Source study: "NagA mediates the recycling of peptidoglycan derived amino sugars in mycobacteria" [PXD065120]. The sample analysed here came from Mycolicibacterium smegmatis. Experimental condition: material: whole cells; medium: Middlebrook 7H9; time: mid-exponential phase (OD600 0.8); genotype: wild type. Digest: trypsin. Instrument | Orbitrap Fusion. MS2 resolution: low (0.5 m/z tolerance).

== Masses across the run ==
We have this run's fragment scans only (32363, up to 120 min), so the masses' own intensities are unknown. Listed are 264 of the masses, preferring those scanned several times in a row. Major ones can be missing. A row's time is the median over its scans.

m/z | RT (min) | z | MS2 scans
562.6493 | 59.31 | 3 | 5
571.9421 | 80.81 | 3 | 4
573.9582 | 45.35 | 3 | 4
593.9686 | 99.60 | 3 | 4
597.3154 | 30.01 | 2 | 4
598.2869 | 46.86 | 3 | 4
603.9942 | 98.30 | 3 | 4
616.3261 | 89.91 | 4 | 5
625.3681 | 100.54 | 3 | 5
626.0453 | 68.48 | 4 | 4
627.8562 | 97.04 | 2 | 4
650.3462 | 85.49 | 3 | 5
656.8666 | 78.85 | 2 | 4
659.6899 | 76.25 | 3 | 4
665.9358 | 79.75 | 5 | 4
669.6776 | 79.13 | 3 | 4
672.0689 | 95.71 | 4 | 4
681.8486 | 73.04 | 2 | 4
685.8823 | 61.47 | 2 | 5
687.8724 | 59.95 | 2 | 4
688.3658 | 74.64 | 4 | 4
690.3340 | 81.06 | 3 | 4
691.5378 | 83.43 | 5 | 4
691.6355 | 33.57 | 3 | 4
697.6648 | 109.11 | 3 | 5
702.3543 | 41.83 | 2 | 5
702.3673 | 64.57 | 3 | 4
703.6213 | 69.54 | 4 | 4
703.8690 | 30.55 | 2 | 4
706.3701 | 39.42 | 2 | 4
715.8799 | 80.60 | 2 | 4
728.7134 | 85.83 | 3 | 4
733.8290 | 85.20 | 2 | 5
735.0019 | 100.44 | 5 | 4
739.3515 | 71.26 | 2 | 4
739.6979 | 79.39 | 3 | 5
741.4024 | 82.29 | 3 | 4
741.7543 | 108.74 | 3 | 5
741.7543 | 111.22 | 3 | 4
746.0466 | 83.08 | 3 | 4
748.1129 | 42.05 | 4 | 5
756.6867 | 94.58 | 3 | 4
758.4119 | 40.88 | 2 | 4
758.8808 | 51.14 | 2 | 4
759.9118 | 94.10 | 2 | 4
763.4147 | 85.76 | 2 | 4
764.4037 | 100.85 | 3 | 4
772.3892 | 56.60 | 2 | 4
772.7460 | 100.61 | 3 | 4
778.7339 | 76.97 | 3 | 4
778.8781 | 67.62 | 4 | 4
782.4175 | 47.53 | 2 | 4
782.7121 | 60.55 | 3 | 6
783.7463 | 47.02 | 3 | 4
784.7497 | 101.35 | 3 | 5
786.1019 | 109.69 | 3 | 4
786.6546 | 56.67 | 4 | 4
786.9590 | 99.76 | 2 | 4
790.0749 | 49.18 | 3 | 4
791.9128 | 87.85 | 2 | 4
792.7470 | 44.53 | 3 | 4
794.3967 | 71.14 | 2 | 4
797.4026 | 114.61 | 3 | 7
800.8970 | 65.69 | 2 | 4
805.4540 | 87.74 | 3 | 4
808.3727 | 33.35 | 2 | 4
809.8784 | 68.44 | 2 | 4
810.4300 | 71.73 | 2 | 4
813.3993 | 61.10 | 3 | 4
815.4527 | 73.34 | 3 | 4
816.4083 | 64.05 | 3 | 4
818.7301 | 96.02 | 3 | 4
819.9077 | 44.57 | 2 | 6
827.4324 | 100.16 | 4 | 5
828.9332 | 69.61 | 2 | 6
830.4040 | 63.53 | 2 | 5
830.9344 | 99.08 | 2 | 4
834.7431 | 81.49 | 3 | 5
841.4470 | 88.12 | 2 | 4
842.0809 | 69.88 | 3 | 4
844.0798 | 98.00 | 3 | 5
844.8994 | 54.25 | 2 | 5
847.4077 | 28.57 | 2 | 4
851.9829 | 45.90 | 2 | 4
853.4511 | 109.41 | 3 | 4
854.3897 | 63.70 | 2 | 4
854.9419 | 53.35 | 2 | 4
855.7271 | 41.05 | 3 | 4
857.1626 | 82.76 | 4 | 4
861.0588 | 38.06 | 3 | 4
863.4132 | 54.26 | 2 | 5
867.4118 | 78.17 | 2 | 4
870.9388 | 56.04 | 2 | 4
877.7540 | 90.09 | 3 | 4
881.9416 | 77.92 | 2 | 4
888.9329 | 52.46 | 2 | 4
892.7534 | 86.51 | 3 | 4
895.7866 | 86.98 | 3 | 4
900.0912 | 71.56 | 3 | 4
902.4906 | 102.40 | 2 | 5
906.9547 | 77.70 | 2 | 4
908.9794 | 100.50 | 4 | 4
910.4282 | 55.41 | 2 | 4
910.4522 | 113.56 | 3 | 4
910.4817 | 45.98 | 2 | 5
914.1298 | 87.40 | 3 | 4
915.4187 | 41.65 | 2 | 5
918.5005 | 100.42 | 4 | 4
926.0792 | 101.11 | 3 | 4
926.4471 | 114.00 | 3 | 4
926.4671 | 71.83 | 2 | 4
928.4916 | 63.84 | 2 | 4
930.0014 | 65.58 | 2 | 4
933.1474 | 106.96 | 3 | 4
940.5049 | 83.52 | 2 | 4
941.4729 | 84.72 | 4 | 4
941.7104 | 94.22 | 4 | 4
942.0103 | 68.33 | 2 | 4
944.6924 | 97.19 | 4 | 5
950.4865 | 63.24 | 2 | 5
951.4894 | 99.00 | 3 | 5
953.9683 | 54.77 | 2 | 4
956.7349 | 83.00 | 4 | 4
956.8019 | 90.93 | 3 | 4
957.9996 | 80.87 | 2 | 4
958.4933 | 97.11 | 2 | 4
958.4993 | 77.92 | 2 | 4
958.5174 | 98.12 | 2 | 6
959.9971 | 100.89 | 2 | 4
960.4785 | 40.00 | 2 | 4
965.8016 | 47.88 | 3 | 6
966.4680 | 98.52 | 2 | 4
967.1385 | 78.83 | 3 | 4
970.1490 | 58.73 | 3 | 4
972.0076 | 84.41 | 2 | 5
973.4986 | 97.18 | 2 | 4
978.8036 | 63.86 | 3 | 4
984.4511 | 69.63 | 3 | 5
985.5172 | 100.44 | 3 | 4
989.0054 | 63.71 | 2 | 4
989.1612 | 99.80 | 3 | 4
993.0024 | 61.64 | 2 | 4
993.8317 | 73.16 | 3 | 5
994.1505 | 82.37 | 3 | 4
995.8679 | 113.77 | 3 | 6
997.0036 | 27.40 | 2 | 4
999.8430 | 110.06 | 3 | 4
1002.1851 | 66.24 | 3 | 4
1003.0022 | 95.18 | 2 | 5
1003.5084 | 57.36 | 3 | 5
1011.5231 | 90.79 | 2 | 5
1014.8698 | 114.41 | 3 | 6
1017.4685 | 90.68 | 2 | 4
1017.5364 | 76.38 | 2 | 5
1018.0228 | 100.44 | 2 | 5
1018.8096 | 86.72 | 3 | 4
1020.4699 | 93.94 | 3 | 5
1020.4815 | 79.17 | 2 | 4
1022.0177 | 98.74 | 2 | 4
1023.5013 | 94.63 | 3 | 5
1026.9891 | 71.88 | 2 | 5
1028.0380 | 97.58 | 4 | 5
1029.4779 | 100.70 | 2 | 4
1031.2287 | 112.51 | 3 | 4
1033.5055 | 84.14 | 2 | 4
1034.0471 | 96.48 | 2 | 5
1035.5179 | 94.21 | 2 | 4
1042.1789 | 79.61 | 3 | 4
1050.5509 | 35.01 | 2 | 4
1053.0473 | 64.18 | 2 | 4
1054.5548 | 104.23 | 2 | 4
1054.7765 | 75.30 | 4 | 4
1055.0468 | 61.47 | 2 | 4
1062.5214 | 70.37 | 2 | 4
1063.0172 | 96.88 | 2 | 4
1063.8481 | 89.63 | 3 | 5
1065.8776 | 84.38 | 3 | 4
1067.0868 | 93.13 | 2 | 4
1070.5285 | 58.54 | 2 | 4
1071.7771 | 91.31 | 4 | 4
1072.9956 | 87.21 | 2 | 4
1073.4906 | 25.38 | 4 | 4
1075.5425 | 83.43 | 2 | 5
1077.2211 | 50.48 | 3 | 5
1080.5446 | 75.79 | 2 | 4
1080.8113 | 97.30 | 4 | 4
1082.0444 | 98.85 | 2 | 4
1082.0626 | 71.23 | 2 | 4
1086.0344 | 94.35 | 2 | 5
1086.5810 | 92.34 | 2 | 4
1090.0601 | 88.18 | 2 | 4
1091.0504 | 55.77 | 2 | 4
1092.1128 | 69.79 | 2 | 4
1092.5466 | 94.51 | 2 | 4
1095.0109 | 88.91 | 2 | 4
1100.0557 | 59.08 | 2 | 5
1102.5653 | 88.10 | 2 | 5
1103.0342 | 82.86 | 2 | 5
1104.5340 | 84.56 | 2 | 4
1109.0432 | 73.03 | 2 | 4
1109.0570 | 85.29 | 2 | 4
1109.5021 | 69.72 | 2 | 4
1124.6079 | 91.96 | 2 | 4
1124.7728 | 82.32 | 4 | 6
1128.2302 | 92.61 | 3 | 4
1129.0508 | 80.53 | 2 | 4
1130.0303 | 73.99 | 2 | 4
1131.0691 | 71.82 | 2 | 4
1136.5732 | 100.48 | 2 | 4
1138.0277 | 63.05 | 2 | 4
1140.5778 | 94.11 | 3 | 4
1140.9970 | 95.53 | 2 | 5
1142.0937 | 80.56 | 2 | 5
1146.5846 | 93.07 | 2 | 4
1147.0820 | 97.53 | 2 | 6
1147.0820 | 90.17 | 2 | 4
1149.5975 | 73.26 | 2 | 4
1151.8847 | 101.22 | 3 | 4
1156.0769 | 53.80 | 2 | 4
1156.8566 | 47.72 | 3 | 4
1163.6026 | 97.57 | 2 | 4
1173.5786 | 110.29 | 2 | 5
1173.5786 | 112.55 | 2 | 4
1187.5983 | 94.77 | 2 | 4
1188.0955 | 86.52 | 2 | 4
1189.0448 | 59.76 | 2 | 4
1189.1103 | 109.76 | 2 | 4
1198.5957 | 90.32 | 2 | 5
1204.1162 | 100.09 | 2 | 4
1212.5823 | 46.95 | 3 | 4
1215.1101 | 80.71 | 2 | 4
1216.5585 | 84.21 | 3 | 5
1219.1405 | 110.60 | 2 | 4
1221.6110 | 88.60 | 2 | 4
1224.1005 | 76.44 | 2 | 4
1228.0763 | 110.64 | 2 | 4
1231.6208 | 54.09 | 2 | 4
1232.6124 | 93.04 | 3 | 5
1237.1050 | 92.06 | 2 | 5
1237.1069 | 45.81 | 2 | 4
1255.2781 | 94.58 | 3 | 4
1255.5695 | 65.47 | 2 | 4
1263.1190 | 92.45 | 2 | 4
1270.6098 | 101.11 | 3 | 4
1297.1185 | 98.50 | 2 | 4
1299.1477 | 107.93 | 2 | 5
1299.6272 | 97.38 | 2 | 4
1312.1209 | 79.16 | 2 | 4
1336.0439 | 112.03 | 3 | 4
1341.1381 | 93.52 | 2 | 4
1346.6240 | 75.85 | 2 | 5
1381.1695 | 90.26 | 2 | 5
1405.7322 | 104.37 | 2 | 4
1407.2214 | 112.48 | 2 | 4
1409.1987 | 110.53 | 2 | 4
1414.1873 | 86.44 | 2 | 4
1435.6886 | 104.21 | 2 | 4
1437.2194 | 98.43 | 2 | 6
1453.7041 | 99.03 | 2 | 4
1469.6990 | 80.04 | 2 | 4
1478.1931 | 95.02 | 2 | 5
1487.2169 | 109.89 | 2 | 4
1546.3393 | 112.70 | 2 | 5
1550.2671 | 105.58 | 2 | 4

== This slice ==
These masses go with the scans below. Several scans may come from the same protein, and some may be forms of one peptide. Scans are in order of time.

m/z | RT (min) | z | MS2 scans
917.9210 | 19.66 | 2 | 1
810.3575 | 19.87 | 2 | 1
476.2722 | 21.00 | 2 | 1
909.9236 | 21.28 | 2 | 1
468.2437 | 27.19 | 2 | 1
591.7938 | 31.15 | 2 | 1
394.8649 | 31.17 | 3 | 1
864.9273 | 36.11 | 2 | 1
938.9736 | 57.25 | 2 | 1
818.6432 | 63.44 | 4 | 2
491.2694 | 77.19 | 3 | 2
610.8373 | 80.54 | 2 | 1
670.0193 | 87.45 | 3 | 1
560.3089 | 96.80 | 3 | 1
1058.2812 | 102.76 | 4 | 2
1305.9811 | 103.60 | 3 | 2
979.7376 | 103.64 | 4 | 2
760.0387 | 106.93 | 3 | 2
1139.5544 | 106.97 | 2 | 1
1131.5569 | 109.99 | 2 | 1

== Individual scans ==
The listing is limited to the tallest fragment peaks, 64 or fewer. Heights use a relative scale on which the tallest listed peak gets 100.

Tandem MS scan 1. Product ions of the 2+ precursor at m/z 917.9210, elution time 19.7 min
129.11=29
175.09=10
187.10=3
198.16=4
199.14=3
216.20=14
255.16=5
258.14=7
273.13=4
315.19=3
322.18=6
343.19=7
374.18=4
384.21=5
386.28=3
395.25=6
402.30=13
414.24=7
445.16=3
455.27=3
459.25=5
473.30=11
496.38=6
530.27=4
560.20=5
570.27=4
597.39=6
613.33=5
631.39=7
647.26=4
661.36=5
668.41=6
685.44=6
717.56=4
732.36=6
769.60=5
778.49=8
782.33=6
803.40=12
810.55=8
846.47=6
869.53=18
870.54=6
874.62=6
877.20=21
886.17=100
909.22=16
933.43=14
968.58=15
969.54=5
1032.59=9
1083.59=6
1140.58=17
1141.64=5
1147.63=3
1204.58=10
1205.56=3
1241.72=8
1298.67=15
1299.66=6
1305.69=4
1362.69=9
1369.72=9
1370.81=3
Possible identities:
- SKGEAGTGDVSNATTHM(ox)R (prob. 0.99)
Matched peaks:
175.09	y(1)
198.16	b(2)-H2O
216.20	b(2)
255.16	b(3)-H2O
273.13	b(3)
322.18	y(2)
374.18	a(4)
384.21	b(4)-H2O
402.30	b(4)
455.27	b(5)-H2O
459.25	y(3)
473.30	b(5)
530.27	b(6)
560.20	y(4)
613.33	b(7)-H2O
631.39	b(7)
661.36	y(5)
717.56	y(14) 2+
732.36	y(6)
803.40	b(9)
810.55	y(16) 2+
846.47	y(7)
909.22	precursor-H2O 2+
933.43	y(8)
1032.59	y(9)
1147.63	y(10)
1204.58	y(11)
1205.56	y(11) iso1
1305.69	y(12)
1362.69	y(13)

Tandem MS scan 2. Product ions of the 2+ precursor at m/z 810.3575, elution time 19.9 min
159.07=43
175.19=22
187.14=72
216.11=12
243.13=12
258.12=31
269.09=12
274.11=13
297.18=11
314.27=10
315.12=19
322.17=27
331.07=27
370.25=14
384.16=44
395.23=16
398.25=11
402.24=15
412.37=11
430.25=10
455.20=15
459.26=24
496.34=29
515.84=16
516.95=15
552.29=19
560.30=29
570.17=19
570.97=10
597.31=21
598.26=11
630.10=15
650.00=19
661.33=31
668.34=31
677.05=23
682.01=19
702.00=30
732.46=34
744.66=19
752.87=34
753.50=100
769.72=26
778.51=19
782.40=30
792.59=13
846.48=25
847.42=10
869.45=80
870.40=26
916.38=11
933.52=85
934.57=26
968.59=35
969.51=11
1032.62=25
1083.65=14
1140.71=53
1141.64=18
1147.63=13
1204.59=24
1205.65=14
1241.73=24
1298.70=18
Against scan 1, the neutral mass is about 215.13 Da lighter. Recurring here: scan 1's y(4), y(5), y(6), y(7), y(8), y(9), y(10) and y(11). Shifted by that mass: that scan's b(4) to 187.14 (b(2) here), b(5) to 258.12 (b(3) here), b(6) to 315.12 (b(4) here).
Possible identities:
- GEAGTGDVSNATTHM(ox)R (prob. 0.99)
Matched peaks:
159.07	a(2)
175.19	y(1)
187.14	b(2)
258.12	b(3)
297.18	b(4)-H2O
315.12	b(4)
322.17	y(2)
398.25	b(5)-H2O
455.20	b(6)-H2O
459.26	y(3)
560.30	y(4)
570.17	b(7)-H2O
650.00	b(14) 2+
661.33	y(5)
682.01	y(13) 2+
732.46	y(6)
846.48	y(7)
847.42	y(7) iso1
933.52	y(8)
934.57	y(8) iso1
1032.62	y(9)
1147.63	y(10)
1204.59	y(11)
1205.65	y(11) iso1
1298.70	b(14)

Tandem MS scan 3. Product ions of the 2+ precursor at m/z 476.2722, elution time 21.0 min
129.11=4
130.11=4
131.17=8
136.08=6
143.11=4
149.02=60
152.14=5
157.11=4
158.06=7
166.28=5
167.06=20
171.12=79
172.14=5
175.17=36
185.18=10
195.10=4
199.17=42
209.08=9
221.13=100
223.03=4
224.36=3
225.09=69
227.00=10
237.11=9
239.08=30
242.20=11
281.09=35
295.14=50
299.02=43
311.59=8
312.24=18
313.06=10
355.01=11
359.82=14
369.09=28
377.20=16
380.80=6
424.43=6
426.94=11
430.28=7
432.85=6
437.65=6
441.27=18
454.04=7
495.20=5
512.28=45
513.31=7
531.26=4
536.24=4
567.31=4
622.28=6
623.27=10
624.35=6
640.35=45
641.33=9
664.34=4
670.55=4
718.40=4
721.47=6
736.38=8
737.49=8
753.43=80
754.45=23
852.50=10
Possible identities:
- VVLQAHER (prob. 0.99)
Matched peaks:
157.11	y(1)-H2O
158.06	y(1)-NH3
171.12	a(2)
175.17	y(1)
199.17	b(2)
312.24	b(3)
377.20	y(6) 2+
426.94	y(7) 2+
441.27	y(3)
495.20	y(4)-NH3
512.28	y(4)
513.31	y(4) iso1
622.28	y(5)-H2O
623.27	y(5)-NH3
640.35	y(5)
641.33	y(5) iso1
736.38	y(6)-NH3
753.43	y(6)
754.45	y(6) iso1
852.50	y(7)

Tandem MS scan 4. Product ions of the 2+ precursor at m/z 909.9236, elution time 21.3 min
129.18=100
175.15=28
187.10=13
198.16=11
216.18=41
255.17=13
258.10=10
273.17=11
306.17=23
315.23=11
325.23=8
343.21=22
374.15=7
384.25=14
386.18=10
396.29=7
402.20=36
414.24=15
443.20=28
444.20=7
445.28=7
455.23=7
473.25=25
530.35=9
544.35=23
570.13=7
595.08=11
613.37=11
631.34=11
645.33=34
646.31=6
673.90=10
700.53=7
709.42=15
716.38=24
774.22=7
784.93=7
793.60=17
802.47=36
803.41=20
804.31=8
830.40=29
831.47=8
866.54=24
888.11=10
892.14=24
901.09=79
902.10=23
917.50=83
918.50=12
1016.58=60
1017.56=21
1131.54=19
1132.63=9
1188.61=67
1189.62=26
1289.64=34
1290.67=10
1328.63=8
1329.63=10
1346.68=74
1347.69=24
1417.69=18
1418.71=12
Relative to scan 1, this peptide measures about 15.99 Da lighter. Recurring here: that scan's b(2), b(3), b(4), b(5), b(6), b(7), b(9) and y(1). Moved by the same mass: that scan's y(2) to 306.17, y(3) to 443.20, y(4) to 544.35, y(5) to 645.33, y(6) to 716.38.
Possible identities:
- SKGEAGTGDVSNATTHMR (prob. 0.99)
Matched peaks:
175.15	y(1)
198.16	b(2)-H2O
216.18	b(2)
255.17	b(3)-H2O
273.17	b(3)
306.17	y(2)
374.15	a(4)
384.25	b(4)-H2O
402.20	b(4)
443.20	y(3)
444.20	y(3) iso1
445.28	a(5)
455.23	b(5)-H2O
473.25	b(5)
530.35	b(6)
544.35	y(4)
595.08	y(11) 2+
613.37	b(7)-H2O
631.34	b(7)
645.33	y(5)
646.31	y(5) iso1
673.90	y(13) 2+
700.53	y(14)-H2O 2+
709.42	y(14) 2+
716.38	y(6)
774.22	y(15) 2+
802.47	y(16) 2+
803.41	b(9)
804.31	b(9) iso1
830.40	y(7)
831.47	y(7) iso1
866.54	y(17) 2+
901.09	precursor-H2O 2+
917.50	y(8)
918.50	y(8) iso1
1016.58	y(9)
1017.56	y(9) iso1
1131.54	y(10)
1132.63	y(10) iso1
1188.61	y(11)
1189.62	y(11) iso1
1289.64	y(12)
1290.67	y(12) iso1
1328.63	y(13)-H2O
1329.63	y(13)-NH3
1346.68	y(13)
1347.69	y(13) iso1
1417.69	y(14)
1418.71	y(14) iso1

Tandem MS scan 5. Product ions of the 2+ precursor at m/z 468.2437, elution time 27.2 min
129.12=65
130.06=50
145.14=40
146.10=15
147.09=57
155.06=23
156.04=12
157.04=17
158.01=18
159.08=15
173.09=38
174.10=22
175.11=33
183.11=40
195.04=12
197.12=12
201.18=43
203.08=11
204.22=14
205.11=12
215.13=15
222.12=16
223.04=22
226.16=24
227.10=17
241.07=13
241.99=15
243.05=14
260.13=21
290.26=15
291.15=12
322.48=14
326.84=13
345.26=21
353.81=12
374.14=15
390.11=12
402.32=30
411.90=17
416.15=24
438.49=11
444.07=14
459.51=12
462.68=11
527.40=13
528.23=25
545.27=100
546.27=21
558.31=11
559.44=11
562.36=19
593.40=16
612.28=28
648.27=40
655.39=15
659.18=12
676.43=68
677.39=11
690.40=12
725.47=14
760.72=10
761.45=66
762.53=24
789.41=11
Possible identities:
- RGMAEMLK (prob. 0.98)
Matched peaks:
129.12	a(1)
147.09	y(1)
197.12	b(2)-NH3
260.13	y(2)
345.26	b(3)
416.15	b(4)
459.51	precursor-H2O 2+
528.23	b(5)-NH3
545.27	b(5)
546.27	b(5) iso1
659.18	b(6)-NH3
676.43	b(6)
677.39	b(6) iso1
789.41	b(7)

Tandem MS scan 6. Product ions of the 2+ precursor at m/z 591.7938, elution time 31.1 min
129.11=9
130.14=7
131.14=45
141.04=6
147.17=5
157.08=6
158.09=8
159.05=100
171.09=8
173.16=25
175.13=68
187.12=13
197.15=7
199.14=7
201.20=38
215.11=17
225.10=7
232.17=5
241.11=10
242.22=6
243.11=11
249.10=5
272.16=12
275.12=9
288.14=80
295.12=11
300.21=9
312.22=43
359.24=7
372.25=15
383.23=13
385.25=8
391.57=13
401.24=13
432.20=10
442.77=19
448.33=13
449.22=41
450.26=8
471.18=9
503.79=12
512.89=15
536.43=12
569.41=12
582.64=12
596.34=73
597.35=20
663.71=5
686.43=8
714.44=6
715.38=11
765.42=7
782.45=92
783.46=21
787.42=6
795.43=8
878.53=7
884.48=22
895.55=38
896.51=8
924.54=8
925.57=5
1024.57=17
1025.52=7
Possible identities:
- SAELWFHHR (prob. 0.99)
Matched peaks:
131.14	a(2)
141.04	b(2)-H2O
157.08	y(1)-H2O
158.09	y(1)-NH3
175.13	y(1)
288.14	b(3)
295.12	y(2)-NH3
312.22	y(2)
383.23	b(4)-H2O
401.24	b(4)
432.20	y(3)-NH3
448.33	y(6) 2+
449.22	y(3)
450.26	y(3) iso1
503.79	y(7)-H2O 2+
512.89	y(7) 2+
582.64	precursor-H2O 2+
596.34	y(4)
597.35	y(4) iso1
765.42	y(5)-NH3
782.45	y(5)
783.46	y(5) iso1
878.53	y(6)-NH3
895.55	y(6)
896.51	y(6) iso1
1024.57	y(7)
1025.52	y(7) iso1

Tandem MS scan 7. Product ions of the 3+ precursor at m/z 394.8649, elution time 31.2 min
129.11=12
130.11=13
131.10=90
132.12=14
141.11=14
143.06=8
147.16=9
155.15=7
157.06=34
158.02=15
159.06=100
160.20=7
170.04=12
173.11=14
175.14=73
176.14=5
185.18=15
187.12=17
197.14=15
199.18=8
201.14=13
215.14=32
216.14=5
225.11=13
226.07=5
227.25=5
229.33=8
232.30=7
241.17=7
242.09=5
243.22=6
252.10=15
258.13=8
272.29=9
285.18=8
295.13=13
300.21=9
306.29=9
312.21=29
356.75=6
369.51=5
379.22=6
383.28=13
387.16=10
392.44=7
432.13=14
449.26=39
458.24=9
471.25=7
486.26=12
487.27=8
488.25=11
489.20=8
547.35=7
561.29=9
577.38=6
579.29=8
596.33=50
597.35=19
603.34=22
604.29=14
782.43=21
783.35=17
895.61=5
The same neutral mass as scan 6, at another charge and at about the same time. The peaks in common include that scan's y(1), y(2), y(3), y(4), y(5) and y(6).
Possible identities:
- SAELWFHHR (prob. 0.99)
Matched peaks:
131.10	a(2)
141.11	b(2)-H2O
157.06	y(1)-H2O or y(2) 2+
175.14	y(1)
201.14	b(4) 2+
225.11	y(3) 2+
285.18	b(5)-H2O 2+
295.13	y(2)-NH3
312.21	y(2)
449.26	y(3)
579.29	y(4)-NH3
596.33	y(4)
597.35	y(4) iso1
782.43	y(5)
895.61	y(6)

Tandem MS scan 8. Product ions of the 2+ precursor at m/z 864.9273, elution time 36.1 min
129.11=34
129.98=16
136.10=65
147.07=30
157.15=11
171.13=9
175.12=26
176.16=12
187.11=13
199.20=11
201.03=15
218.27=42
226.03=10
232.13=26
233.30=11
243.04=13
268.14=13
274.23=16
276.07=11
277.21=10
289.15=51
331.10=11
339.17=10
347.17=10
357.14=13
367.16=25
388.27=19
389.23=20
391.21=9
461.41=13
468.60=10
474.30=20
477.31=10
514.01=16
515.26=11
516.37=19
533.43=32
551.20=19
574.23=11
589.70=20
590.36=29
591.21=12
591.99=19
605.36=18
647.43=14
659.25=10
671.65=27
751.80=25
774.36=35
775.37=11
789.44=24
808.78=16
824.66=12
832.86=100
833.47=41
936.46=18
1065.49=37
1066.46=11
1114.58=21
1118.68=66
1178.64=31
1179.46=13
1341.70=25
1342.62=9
Possible identities:
- RLTSM(ox)SEDELYVAAK (prob. 0.99)
Matched peaks:
129.11	a(1)
136.10	Imm-Y
147.07	y(1)
218.27	y(2)
289.15	y(3)
388.27	y(4)
533.43	y(5)-H2O or b(9) 2+
551.20	y(5)
605.36	b(5)
647.43	y(6)-NH3
936.46	b(8)
1065.49	b(9)
1066.46	b(9) iso1
1178.64	b(10)
1179.46	b(10) iso1
1341.70	b(11)
1342.62	b(11) iso1

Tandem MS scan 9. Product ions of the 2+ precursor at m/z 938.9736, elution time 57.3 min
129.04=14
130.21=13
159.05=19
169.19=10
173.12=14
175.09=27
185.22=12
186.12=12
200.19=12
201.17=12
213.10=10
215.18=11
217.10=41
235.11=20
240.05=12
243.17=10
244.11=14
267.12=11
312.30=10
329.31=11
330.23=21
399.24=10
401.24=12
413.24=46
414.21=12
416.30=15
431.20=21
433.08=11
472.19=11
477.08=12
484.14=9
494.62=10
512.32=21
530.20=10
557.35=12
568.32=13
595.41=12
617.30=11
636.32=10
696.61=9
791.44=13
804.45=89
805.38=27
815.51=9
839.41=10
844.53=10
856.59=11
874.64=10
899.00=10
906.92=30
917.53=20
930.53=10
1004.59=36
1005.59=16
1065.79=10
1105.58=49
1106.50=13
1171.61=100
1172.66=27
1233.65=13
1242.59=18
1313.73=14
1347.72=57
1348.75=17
Possible identities:
- SELTVNQTSLPAGYSGPR (prob. 0.99)
Matched peaks:
175.09	y(1)
217.10	b(2)
312.30	y(3)-NH3 or b(3)-H2O
329.31	y(3)
330.23	b(3)
399.24	y(4)-NH3
413.24	b(4)-H2O
414.21	b(4)-H2O iso1
416.30	y(4)
431.20	b(4)
512.32	b(5)-H2O
530.20	b(5)
636.32	y(6)
804.45	y(8)
805.38	y(8) iso1
917.53	y(9)
1004.59	y(10)
1005.59	y(10) iso1
1105.58	y(11)
1106.50	y(11) iso1
1233.65	y(12)
1347.72	y(13)
1348.75	y(13) iso1

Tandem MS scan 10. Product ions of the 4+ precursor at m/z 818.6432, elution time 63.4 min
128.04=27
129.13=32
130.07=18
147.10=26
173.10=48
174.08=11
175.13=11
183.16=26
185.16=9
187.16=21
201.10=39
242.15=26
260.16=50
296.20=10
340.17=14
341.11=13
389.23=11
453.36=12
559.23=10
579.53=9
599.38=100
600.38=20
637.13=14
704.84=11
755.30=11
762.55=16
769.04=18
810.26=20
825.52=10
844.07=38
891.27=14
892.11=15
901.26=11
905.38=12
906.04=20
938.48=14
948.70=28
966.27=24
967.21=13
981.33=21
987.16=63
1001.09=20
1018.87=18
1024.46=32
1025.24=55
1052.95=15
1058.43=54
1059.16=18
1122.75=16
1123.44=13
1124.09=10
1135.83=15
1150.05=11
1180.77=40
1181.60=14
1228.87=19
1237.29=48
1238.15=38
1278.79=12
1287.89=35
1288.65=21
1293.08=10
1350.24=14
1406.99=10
Possible identities: not identified

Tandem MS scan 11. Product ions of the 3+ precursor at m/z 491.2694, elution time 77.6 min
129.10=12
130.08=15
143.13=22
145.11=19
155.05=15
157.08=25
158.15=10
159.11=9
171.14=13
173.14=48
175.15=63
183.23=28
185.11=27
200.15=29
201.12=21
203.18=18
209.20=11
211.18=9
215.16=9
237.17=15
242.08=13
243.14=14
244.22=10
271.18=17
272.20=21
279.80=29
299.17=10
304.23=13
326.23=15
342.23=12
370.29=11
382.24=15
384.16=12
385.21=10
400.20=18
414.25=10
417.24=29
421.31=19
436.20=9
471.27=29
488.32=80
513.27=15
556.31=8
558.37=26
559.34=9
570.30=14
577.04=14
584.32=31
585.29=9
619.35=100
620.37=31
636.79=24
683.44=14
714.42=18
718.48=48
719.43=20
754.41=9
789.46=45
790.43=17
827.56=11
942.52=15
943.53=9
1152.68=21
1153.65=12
Possible identities:
- IAEAAGAVAVMALER (prob. 0.99)
Matched peaks:
157.08	a(2) or y(1)-H2O
175.15	y(1)
185.11	b(2)
209.20	y(3) 2+
304.23	y(2)
342.23	b(8) 2+
400.20	y(3)-NH3
417.24	y(3)
471.27	y(4)-NH3 or y(9)-H2O 2+
488.32	y(4)
513.27	b(6)
584.32	b(7)
585.29	b(7) iso1
619.35	y(5)
620.37	y(5) iso1
683.44	b(8)
718.48	y(6)
719.43	y(6) iso1
754.41	b(9)
789.46	y(7)
790.43	y(7) iso1
942.52	y(9)-NH3
943.53	y(9)-NH3 iso1

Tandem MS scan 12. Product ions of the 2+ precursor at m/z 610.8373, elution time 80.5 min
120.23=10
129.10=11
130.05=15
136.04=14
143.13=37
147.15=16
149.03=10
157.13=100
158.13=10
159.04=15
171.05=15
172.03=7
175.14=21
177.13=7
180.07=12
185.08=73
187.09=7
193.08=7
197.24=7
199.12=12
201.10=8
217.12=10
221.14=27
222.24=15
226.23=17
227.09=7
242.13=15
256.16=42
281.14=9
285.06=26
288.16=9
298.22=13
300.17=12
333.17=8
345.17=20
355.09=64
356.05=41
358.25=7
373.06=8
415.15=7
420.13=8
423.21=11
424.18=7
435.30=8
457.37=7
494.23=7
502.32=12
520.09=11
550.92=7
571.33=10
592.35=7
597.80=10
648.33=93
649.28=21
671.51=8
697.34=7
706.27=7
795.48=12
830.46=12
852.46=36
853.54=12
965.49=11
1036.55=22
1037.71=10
Possible identities:
- AIALGFPGAFEK (prob. 0.99)
Matched peaks:
120.23	Imm-F
129.10	y(1)-H2O
130.05	y(1)-NH3
147.15	y(1)
157.13	a(2)
185.08	b(2)
256.16	b(3)
423.21	y(3)
494.23	y(4)
648.33	y(6)
649.28	y(6) iso1
795.48	y(7)
852.46	y(8)
853.54	y(8) iso1
965.49	y(9)
1036.55	y(10)
1037.71	y(10) iso1

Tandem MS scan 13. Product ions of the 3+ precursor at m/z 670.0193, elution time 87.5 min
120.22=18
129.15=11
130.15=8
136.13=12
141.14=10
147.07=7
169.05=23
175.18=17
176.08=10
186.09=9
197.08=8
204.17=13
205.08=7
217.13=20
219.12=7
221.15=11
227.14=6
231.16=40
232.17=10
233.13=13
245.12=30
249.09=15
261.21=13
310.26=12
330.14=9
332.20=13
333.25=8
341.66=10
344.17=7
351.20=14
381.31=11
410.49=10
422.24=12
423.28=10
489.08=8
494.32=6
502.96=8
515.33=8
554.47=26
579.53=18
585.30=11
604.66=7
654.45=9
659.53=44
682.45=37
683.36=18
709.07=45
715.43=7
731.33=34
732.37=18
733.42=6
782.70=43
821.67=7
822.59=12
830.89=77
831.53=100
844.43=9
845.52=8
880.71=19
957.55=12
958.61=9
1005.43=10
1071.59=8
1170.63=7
Possible identities:
- FTVPFVC(cam)GATNLGEALRR (prob. 0.99)
Matched peaks:
120.22	Imm-F
175.18	y(1)
221.15	a(2)
231.16	b(2)-H2O
249.09	b(2)
330.14	b(3)-H2O
344.17	y(9) 3+
351.20	y(6) 2+
515.33	y(4) or y(9) 2+
554.47	y(15) 3+
579.53	y(11) 2+
654.45	b(12) 2+
659.53	y(12) 2+
709.07	y(13) 2+
782.70	y(14) 2+
830.89	y(15) 2+
880.71	y(16) 2+

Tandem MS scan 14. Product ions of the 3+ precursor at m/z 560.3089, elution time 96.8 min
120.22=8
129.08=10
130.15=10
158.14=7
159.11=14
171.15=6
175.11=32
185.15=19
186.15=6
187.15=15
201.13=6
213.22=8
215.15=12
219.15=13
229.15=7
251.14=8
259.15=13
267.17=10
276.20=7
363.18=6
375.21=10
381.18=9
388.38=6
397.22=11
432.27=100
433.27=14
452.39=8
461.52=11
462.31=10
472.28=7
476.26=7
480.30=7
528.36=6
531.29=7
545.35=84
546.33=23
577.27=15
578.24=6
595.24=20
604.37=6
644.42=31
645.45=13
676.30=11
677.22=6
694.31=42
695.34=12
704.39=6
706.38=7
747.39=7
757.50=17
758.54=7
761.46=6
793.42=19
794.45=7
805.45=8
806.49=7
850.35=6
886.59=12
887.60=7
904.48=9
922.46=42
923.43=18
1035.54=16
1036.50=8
Possible identities:
- EHNVDVVELVLGVTR (prob. 0.99)
Matched peaks:
158.14	y(1)-NH3
175.11	y(1)
259.15	y(2)-NH3
267.17	b(2)
276.20	y(2)
363.18	b(3)-H2O
375.21	y(3)
381.18	b(3)
397.22	b(7) 2+
432.27	y(4)
433.27	y(4) iso1
480.30	b(4)
528.36	y(5)-NH3
545.35	y(5)
546.33	y(5) iso1
577.27	b(5)-H2O
595.24	b(5)
644.42	y(6)
645.45	y(6) iso1
676.30	b(6)-H2O
694.31	b(6)
695.34	b(6) iso1
757.50	y(7)
758.54	y(7) iso1
793.42	b(7)
794.45	b(7) iso1
886.59	y(8)
887.60	y(8) iso1
922.46	b(8)
923.43	b(8) iso1
1035.54	b(9)
1036.50	b(9) iso1

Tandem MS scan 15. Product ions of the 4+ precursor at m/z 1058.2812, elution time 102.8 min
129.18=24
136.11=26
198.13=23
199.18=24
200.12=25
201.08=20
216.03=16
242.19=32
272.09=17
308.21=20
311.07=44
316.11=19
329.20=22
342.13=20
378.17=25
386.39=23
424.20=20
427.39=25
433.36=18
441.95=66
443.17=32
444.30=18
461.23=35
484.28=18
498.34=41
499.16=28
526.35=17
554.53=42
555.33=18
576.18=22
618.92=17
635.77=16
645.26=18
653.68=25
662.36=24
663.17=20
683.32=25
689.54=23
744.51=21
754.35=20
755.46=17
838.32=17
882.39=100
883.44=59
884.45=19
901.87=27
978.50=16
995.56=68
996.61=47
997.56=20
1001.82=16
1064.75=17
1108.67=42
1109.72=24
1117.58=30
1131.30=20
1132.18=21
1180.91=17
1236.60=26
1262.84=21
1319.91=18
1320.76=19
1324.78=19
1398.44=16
Possible identities:
- IGHFVEAQILQSLGVDYVDESEVLTPADYTNHIDKWK (prob. 0.90)
Matched peaks:
136.11	Imm-Y
308.21	b(3)
316.11	y(2)-NH3
342.13	b(6) 2+
378.17	b(7) 2+
441.95	b(8) 2+
461.23	y(3)
498.34	b(9) 2+
576.18	y(4)
618.92	b(11) 2+
662.36	b(12) 2+
683.32	b(6)
744.51	y(12) 2+
754.35	b(7)
882.39	b(8)
883.44	b(8) iso1
978.50	b(9)-NH3
995.56	b(9)
996.61	b(9) iso1
1108.67	b(10)
1109.72	b(10) iso1
1131.30	y(19) 2+
1236.60	b(11)
1319.91	y(22) 2+

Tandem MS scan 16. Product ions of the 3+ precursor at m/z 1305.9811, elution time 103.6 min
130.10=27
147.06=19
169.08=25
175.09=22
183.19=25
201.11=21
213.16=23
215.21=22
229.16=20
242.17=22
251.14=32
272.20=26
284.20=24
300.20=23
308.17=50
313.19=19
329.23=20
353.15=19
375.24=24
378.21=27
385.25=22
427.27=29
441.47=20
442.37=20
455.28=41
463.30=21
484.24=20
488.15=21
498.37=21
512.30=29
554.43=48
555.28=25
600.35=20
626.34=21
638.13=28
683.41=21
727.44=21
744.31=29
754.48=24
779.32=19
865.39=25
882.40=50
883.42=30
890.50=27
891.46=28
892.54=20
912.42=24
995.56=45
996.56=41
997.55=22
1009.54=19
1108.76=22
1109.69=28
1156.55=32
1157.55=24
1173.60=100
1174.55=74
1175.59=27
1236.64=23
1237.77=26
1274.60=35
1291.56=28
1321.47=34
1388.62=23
Against scan 15, this peptide measures about 314.17 Da lighter. Recurring here: that scan's b(3), b(6), b(7), b(8), b(9), b(9) 2+, b(10) and b(11). Shifted by that mass: that scan's y(3) to 147.06 (y(1) here).
Possible identities:
- IGHFVEAQILQSLGVDYVDESEVLTPADYTNHIDK (prob. 0.99)
Matched peaks:
130.10	y(1)-NH3
147.06	y(1)
308.17	b(3)
375.24	y(3)
427.27	a(4)
455.28	b(4)
498.37	b(9) 2+
512.30	y(4)
554.43	b(5)
626.34	y(5)
638.13	y(11) 2+
683.41	b(6)
727.44	y(6)
754.48	b(7)
865.39	y(23) 3+ or b(8)-NH3
882.40	b(8)
883.42	b(8) iso1
890.50	y(7)
995.56	b(9)
1108.76	b(10)
1156.55	y(10)-NH3
1157.55	y(10)-NH3 iso1
1173.60	y(10)
1174.55	y(10) iso1
1236.64	b(11)
1274.60	y(11)
1321.47	b(24) 2+

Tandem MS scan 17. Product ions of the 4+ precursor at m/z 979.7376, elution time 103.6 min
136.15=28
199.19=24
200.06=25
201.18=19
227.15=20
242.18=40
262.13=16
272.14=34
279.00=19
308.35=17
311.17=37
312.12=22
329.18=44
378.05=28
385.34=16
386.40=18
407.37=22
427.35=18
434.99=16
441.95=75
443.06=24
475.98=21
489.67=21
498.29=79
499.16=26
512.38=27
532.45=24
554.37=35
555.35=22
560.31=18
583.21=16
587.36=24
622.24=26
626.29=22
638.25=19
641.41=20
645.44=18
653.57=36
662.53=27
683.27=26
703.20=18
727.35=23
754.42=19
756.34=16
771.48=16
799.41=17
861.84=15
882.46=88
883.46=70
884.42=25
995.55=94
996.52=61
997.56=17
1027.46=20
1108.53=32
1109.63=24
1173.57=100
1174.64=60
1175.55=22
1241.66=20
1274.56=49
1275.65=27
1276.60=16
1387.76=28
The same neutral mass as scan 16, in a different charge state and at about the same time. Recurring here: that scan's b(9), b(9) 2+, b(10), y(4), y(5), y(6), y(10) and y(11).
Possible identities:
- IGHFVEAQILQSLGVDYVDESEVLTPADYTNHIDK (prob. 0.90)
Matched peaks:
136.15	Imm-Y
262.13	y(2)
308.35	b(3)
378.05	b(7) 2+
441.95	b(8) 2+
498.29	b(9) 2+
512.38	y(4)
554.37	b(5)
587.36	y(10) 2+
626.29	y(5)
662.53	b(12) 2+
683.27	b(6)
727.35	y(6)
754.42	b(7)
882.46	b(8)
995.55	b(9)
996.52	b(9) iso1
1108.53	b(10)
1109.63	b(10) iso1
1173.57	y(10)
1174.64	y(10) iso1
1274.56	y(11)
1275.65	y(11) iso1
1387.76	y(12)

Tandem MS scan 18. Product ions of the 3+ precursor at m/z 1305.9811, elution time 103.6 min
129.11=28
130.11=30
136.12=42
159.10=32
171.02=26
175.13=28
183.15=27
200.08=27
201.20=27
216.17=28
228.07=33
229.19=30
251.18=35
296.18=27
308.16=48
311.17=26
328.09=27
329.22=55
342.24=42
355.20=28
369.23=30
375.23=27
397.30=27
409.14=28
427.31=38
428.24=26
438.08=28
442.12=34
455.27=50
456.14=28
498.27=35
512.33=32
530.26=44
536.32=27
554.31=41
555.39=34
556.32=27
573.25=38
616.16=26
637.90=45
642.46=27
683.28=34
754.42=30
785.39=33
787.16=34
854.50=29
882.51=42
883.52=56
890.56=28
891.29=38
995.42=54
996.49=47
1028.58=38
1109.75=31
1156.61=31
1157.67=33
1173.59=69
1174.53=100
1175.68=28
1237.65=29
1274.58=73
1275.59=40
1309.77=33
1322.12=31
The same precursor as scan 16 and at about the same time. The peaks in common include scan 16's b(9), b(9) 2+, y(3), y(4), y(7), y(10), y(11) and y(11) 2+.
Possible identities:
- IGHFVEAQILQSLGVDYVDESEVLTPADYTNHIDK (prob. 0.90)
Matched peaks:
129.11	y(1)-H2O
136.12	Imm-Y
171.02	b(2)
228.07	b(4) 2+
308.16	b(3)
342.24	b(6) 2+
375.23	y(3)
455.27	b(4)
498.27	b(9) 2+
512.33	y(4)
536.32	b(5)-H2O
554.31	b(5)
637.90	y(11) 2+
683.28	b(6)
754.42	b(7)
854.50	b(16) 2+ or a(8)
882.51	b(8)
890.56	y(7)
995.42	b(9)
1173.59	y(10)
1274.58	y(11)
1275.59	y(11) iso1
1322.12	b(24) 2+

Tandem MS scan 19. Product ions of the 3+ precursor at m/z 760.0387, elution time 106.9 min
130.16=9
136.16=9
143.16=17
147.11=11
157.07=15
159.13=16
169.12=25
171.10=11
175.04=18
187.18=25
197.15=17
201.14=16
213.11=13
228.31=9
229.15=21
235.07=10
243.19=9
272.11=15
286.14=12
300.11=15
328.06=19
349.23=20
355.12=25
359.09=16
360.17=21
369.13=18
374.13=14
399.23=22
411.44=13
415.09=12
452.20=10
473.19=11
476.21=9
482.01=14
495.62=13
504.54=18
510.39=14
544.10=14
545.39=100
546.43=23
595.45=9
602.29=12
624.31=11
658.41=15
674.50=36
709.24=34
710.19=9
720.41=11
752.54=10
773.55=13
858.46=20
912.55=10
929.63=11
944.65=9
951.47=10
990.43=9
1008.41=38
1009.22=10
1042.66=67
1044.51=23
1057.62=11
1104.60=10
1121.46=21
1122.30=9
Possible identities:
- M(ox)SDPDM(ox)IEGIIDAVTIPVMAK (prob. 0.99)
Matched peaks:
147.11	y(1)
201.14	y(2)-NH3
235.07	b(2)
349.23	y(3)
545.39	y(5)
546.43	y(5) iso1
658.41	y(6)
709.24	b(6)
710.19	b(6) iso1
858.46	y(8) or b(16)-H2O 2+
912.55	y(9)-NH3
929.63	y(9)
951.47	b(8)
1008.41	b(9)
1009.22	b(9) iso1
1044.51	y(10)
1121.46	b(10)
1122.30	b(10) iso1

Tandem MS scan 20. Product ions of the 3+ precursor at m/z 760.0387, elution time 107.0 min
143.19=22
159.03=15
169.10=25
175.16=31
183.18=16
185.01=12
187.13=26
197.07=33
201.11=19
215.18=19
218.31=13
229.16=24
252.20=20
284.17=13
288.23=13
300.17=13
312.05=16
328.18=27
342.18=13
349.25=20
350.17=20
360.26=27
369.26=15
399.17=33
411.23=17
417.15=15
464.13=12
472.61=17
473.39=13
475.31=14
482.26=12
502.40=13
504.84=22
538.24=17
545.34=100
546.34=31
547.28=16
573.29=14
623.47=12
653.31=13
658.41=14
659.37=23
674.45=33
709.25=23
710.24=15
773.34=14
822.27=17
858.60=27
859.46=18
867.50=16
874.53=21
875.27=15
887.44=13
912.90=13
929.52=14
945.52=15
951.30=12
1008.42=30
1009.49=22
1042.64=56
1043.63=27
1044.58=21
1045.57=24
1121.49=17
The same precursor as scan 19 and at about the same time. Shared peaks include that scan's b(6), b(8), b(9), b(10), y(3), y(5), y(6) and y(9).
Possible identities:
- M(ox)SDPDM(ox)IEGIIDAVTIPVMAK (prob. 0.99)
Matched peaks:
175.16	y(3) 2+
201.11	y(2)-NH3
218.31	y(2)
349.25	y(3)
545.34	y(5)
546.34	y(5) iso1
658.41	y(6)
709.25	b(6)
822.27	b(7)
858.60	y(8)
859.46	y(8) iso1
867.50	b(16) 2+
929.52	y(9)
951.30	b(8)
1008.42	b(9)
1009.49	b(9) iso1
1121.49	b(10)

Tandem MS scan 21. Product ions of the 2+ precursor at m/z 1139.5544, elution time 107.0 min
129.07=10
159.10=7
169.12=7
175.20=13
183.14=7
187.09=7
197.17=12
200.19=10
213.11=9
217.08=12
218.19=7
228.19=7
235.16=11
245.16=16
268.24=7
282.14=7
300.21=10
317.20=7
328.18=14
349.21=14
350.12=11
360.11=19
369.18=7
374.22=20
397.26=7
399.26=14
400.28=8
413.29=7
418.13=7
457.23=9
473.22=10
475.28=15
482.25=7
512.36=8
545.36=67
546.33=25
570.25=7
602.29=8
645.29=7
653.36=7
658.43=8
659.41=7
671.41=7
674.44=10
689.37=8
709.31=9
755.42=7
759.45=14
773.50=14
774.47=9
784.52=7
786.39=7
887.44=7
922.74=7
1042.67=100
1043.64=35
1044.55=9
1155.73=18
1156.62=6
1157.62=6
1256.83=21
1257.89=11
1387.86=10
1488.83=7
The same neutral mass as scan 19, in a different charge state and at about the same time. Shared peaks include scan 19's b(2), b(6), y(3), y(5), y(6) and y(10).
Possible identities:
- M(ox)SDPDM(ox)IEGIIDAVTIPVMAK (prob. 0.99)
Matched peaks:
129.07	y(1)-H2O
200.19	y(2)-H2O
217.08	b(2)-H2O
218.19	y(2)
235.16	b(2)
349.21	y(3)
350.12	b(3)
545.36	y(5)
546.33	y(5) iso1
658.43	y(6)
709.31	b(6)
759.45	y(7)
1044.55	y(10)

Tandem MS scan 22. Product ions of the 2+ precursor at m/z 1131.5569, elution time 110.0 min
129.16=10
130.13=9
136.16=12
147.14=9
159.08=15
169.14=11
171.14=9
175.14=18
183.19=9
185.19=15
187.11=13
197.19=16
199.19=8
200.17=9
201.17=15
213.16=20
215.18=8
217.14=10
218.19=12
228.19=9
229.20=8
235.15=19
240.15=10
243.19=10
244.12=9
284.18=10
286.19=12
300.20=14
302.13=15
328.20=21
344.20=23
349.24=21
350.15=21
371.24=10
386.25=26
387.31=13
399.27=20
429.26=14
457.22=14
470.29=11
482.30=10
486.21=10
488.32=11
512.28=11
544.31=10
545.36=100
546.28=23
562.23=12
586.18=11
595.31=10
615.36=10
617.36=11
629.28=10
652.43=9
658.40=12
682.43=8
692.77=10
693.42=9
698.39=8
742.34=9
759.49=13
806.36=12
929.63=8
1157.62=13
Against scan 21, this peptide measures about 15.99 Da lighter. The peaks in common include scan 21's b(2), b(3), y(2), y(3), y(5), y(6) and y(7).
Possible identities:
- M(ox)SDPDMIEGIIDAVTIPVMAK (prob. 0.98)
Matched peaks:
129.16	y(1)-H2O
147.14	y(1)
200.17	y(2)-H2O
201.17	y(2)-NH3
217.14	b(2)-H2O
218.19	y(2)
235.15	b(2)
349.24	y(3)
350.15	b(3)
429.26	b(4)-H2O
544.31	b(5)-H2O
545.36	y(5)
546.28	y(5) iso1
562.23	b(5)
658.40	y(6)
759.49	y(7)
806.36	b(7)
929.63	y(9)
1157.62	y(11)

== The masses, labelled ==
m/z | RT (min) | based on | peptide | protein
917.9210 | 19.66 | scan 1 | SKGEAGTGDVSNATTHM(ox)R | pdxS
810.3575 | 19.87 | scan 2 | GEAGTGDVSNATTHM(ox)R | pdxS
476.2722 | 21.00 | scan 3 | VVLQAHER | Short chain oxidoreductase (A0QWC7)
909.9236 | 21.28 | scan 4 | SKGEAGTGDVSNATTHMR | pdxS
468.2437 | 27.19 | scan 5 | RGMAEMLK | pdxS
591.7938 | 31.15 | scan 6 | SAELWFHHR | DUF985 domain-containing protein (I7GFJ5)
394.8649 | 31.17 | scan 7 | SAELWFHHR | DUF985 domain-containing protein (I7GFJ5)
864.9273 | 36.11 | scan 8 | RLTSM(ox)SEDELYVAAK | pdxS
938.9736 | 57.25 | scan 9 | SELTVNQTSLPAGYSGPR | DUF985 domain-containing protein (I7GFJ5)
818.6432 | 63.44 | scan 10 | unlabelled | -
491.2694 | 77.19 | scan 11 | IAEAAGAVAVMALER | pdxS
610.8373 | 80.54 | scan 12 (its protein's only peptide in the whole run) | AIALGFPGAFEK | Phosphoribosylglycinamide formyltransferase (A0QUW6) (rests on one peptide)
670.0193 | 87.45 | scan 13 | FTVPFVC(cam)GATNLGEALRR | pdxS
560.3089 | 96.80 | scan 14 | EHNVDVVELVLGVTR | Short chain oxidoreductase (A0QWC7)
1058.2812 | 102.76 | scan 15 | IGHFVEAQILQSLGVDYVDESEVLTPADYTNHIDKWK | pdxS
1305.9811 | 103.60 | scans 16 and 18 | IGHFVEAQILQSLGVDYVDESEVLTPADYTNHIDK | pdxS
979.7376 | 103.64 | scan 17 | IGHFVEAQILQSLGVDYVDESEVLTPADYTNHIDK | pdxS
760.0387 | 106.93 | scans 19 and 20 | M(ox)SDPDM(ox)IEGIIDAVTIPVMAK | pdxS
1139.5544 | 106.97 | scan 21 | M(ox)SDPDM(ox)IEGIIDAVTIPVMAK | pdxS
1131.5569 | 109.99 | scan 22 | M(ox)SDPDMIEGIIDAVTIPVMAK | pdxS

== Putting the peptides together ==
- Scans 1, 2, 4, 5, 8, 11, 13, 15, 16, 17, 18, 19, 20, 21 and 22: 9 peptides of Pyridoxal 5'-phosphate synthase subunit PdxS (pdxS, A0QWG8). These scans cover residues 20-27, 42-56, 70-90, 93-147, 157-174 and 182-196 of its 303 residues.
- Scans 3 and 14: 2 peptides of Short chain oxidoreductase (MSMEG_2895, A0QWC7). These scans cover residues 176-190 and 248-255 of its 264 residues.
- Scans 6, 7 and 9: 2 peptides of DUF985 domain-containing protein (MSMEI_5464, I7GFJ5). These scans cover residues 28-45 and 68-76 of its 148 residues.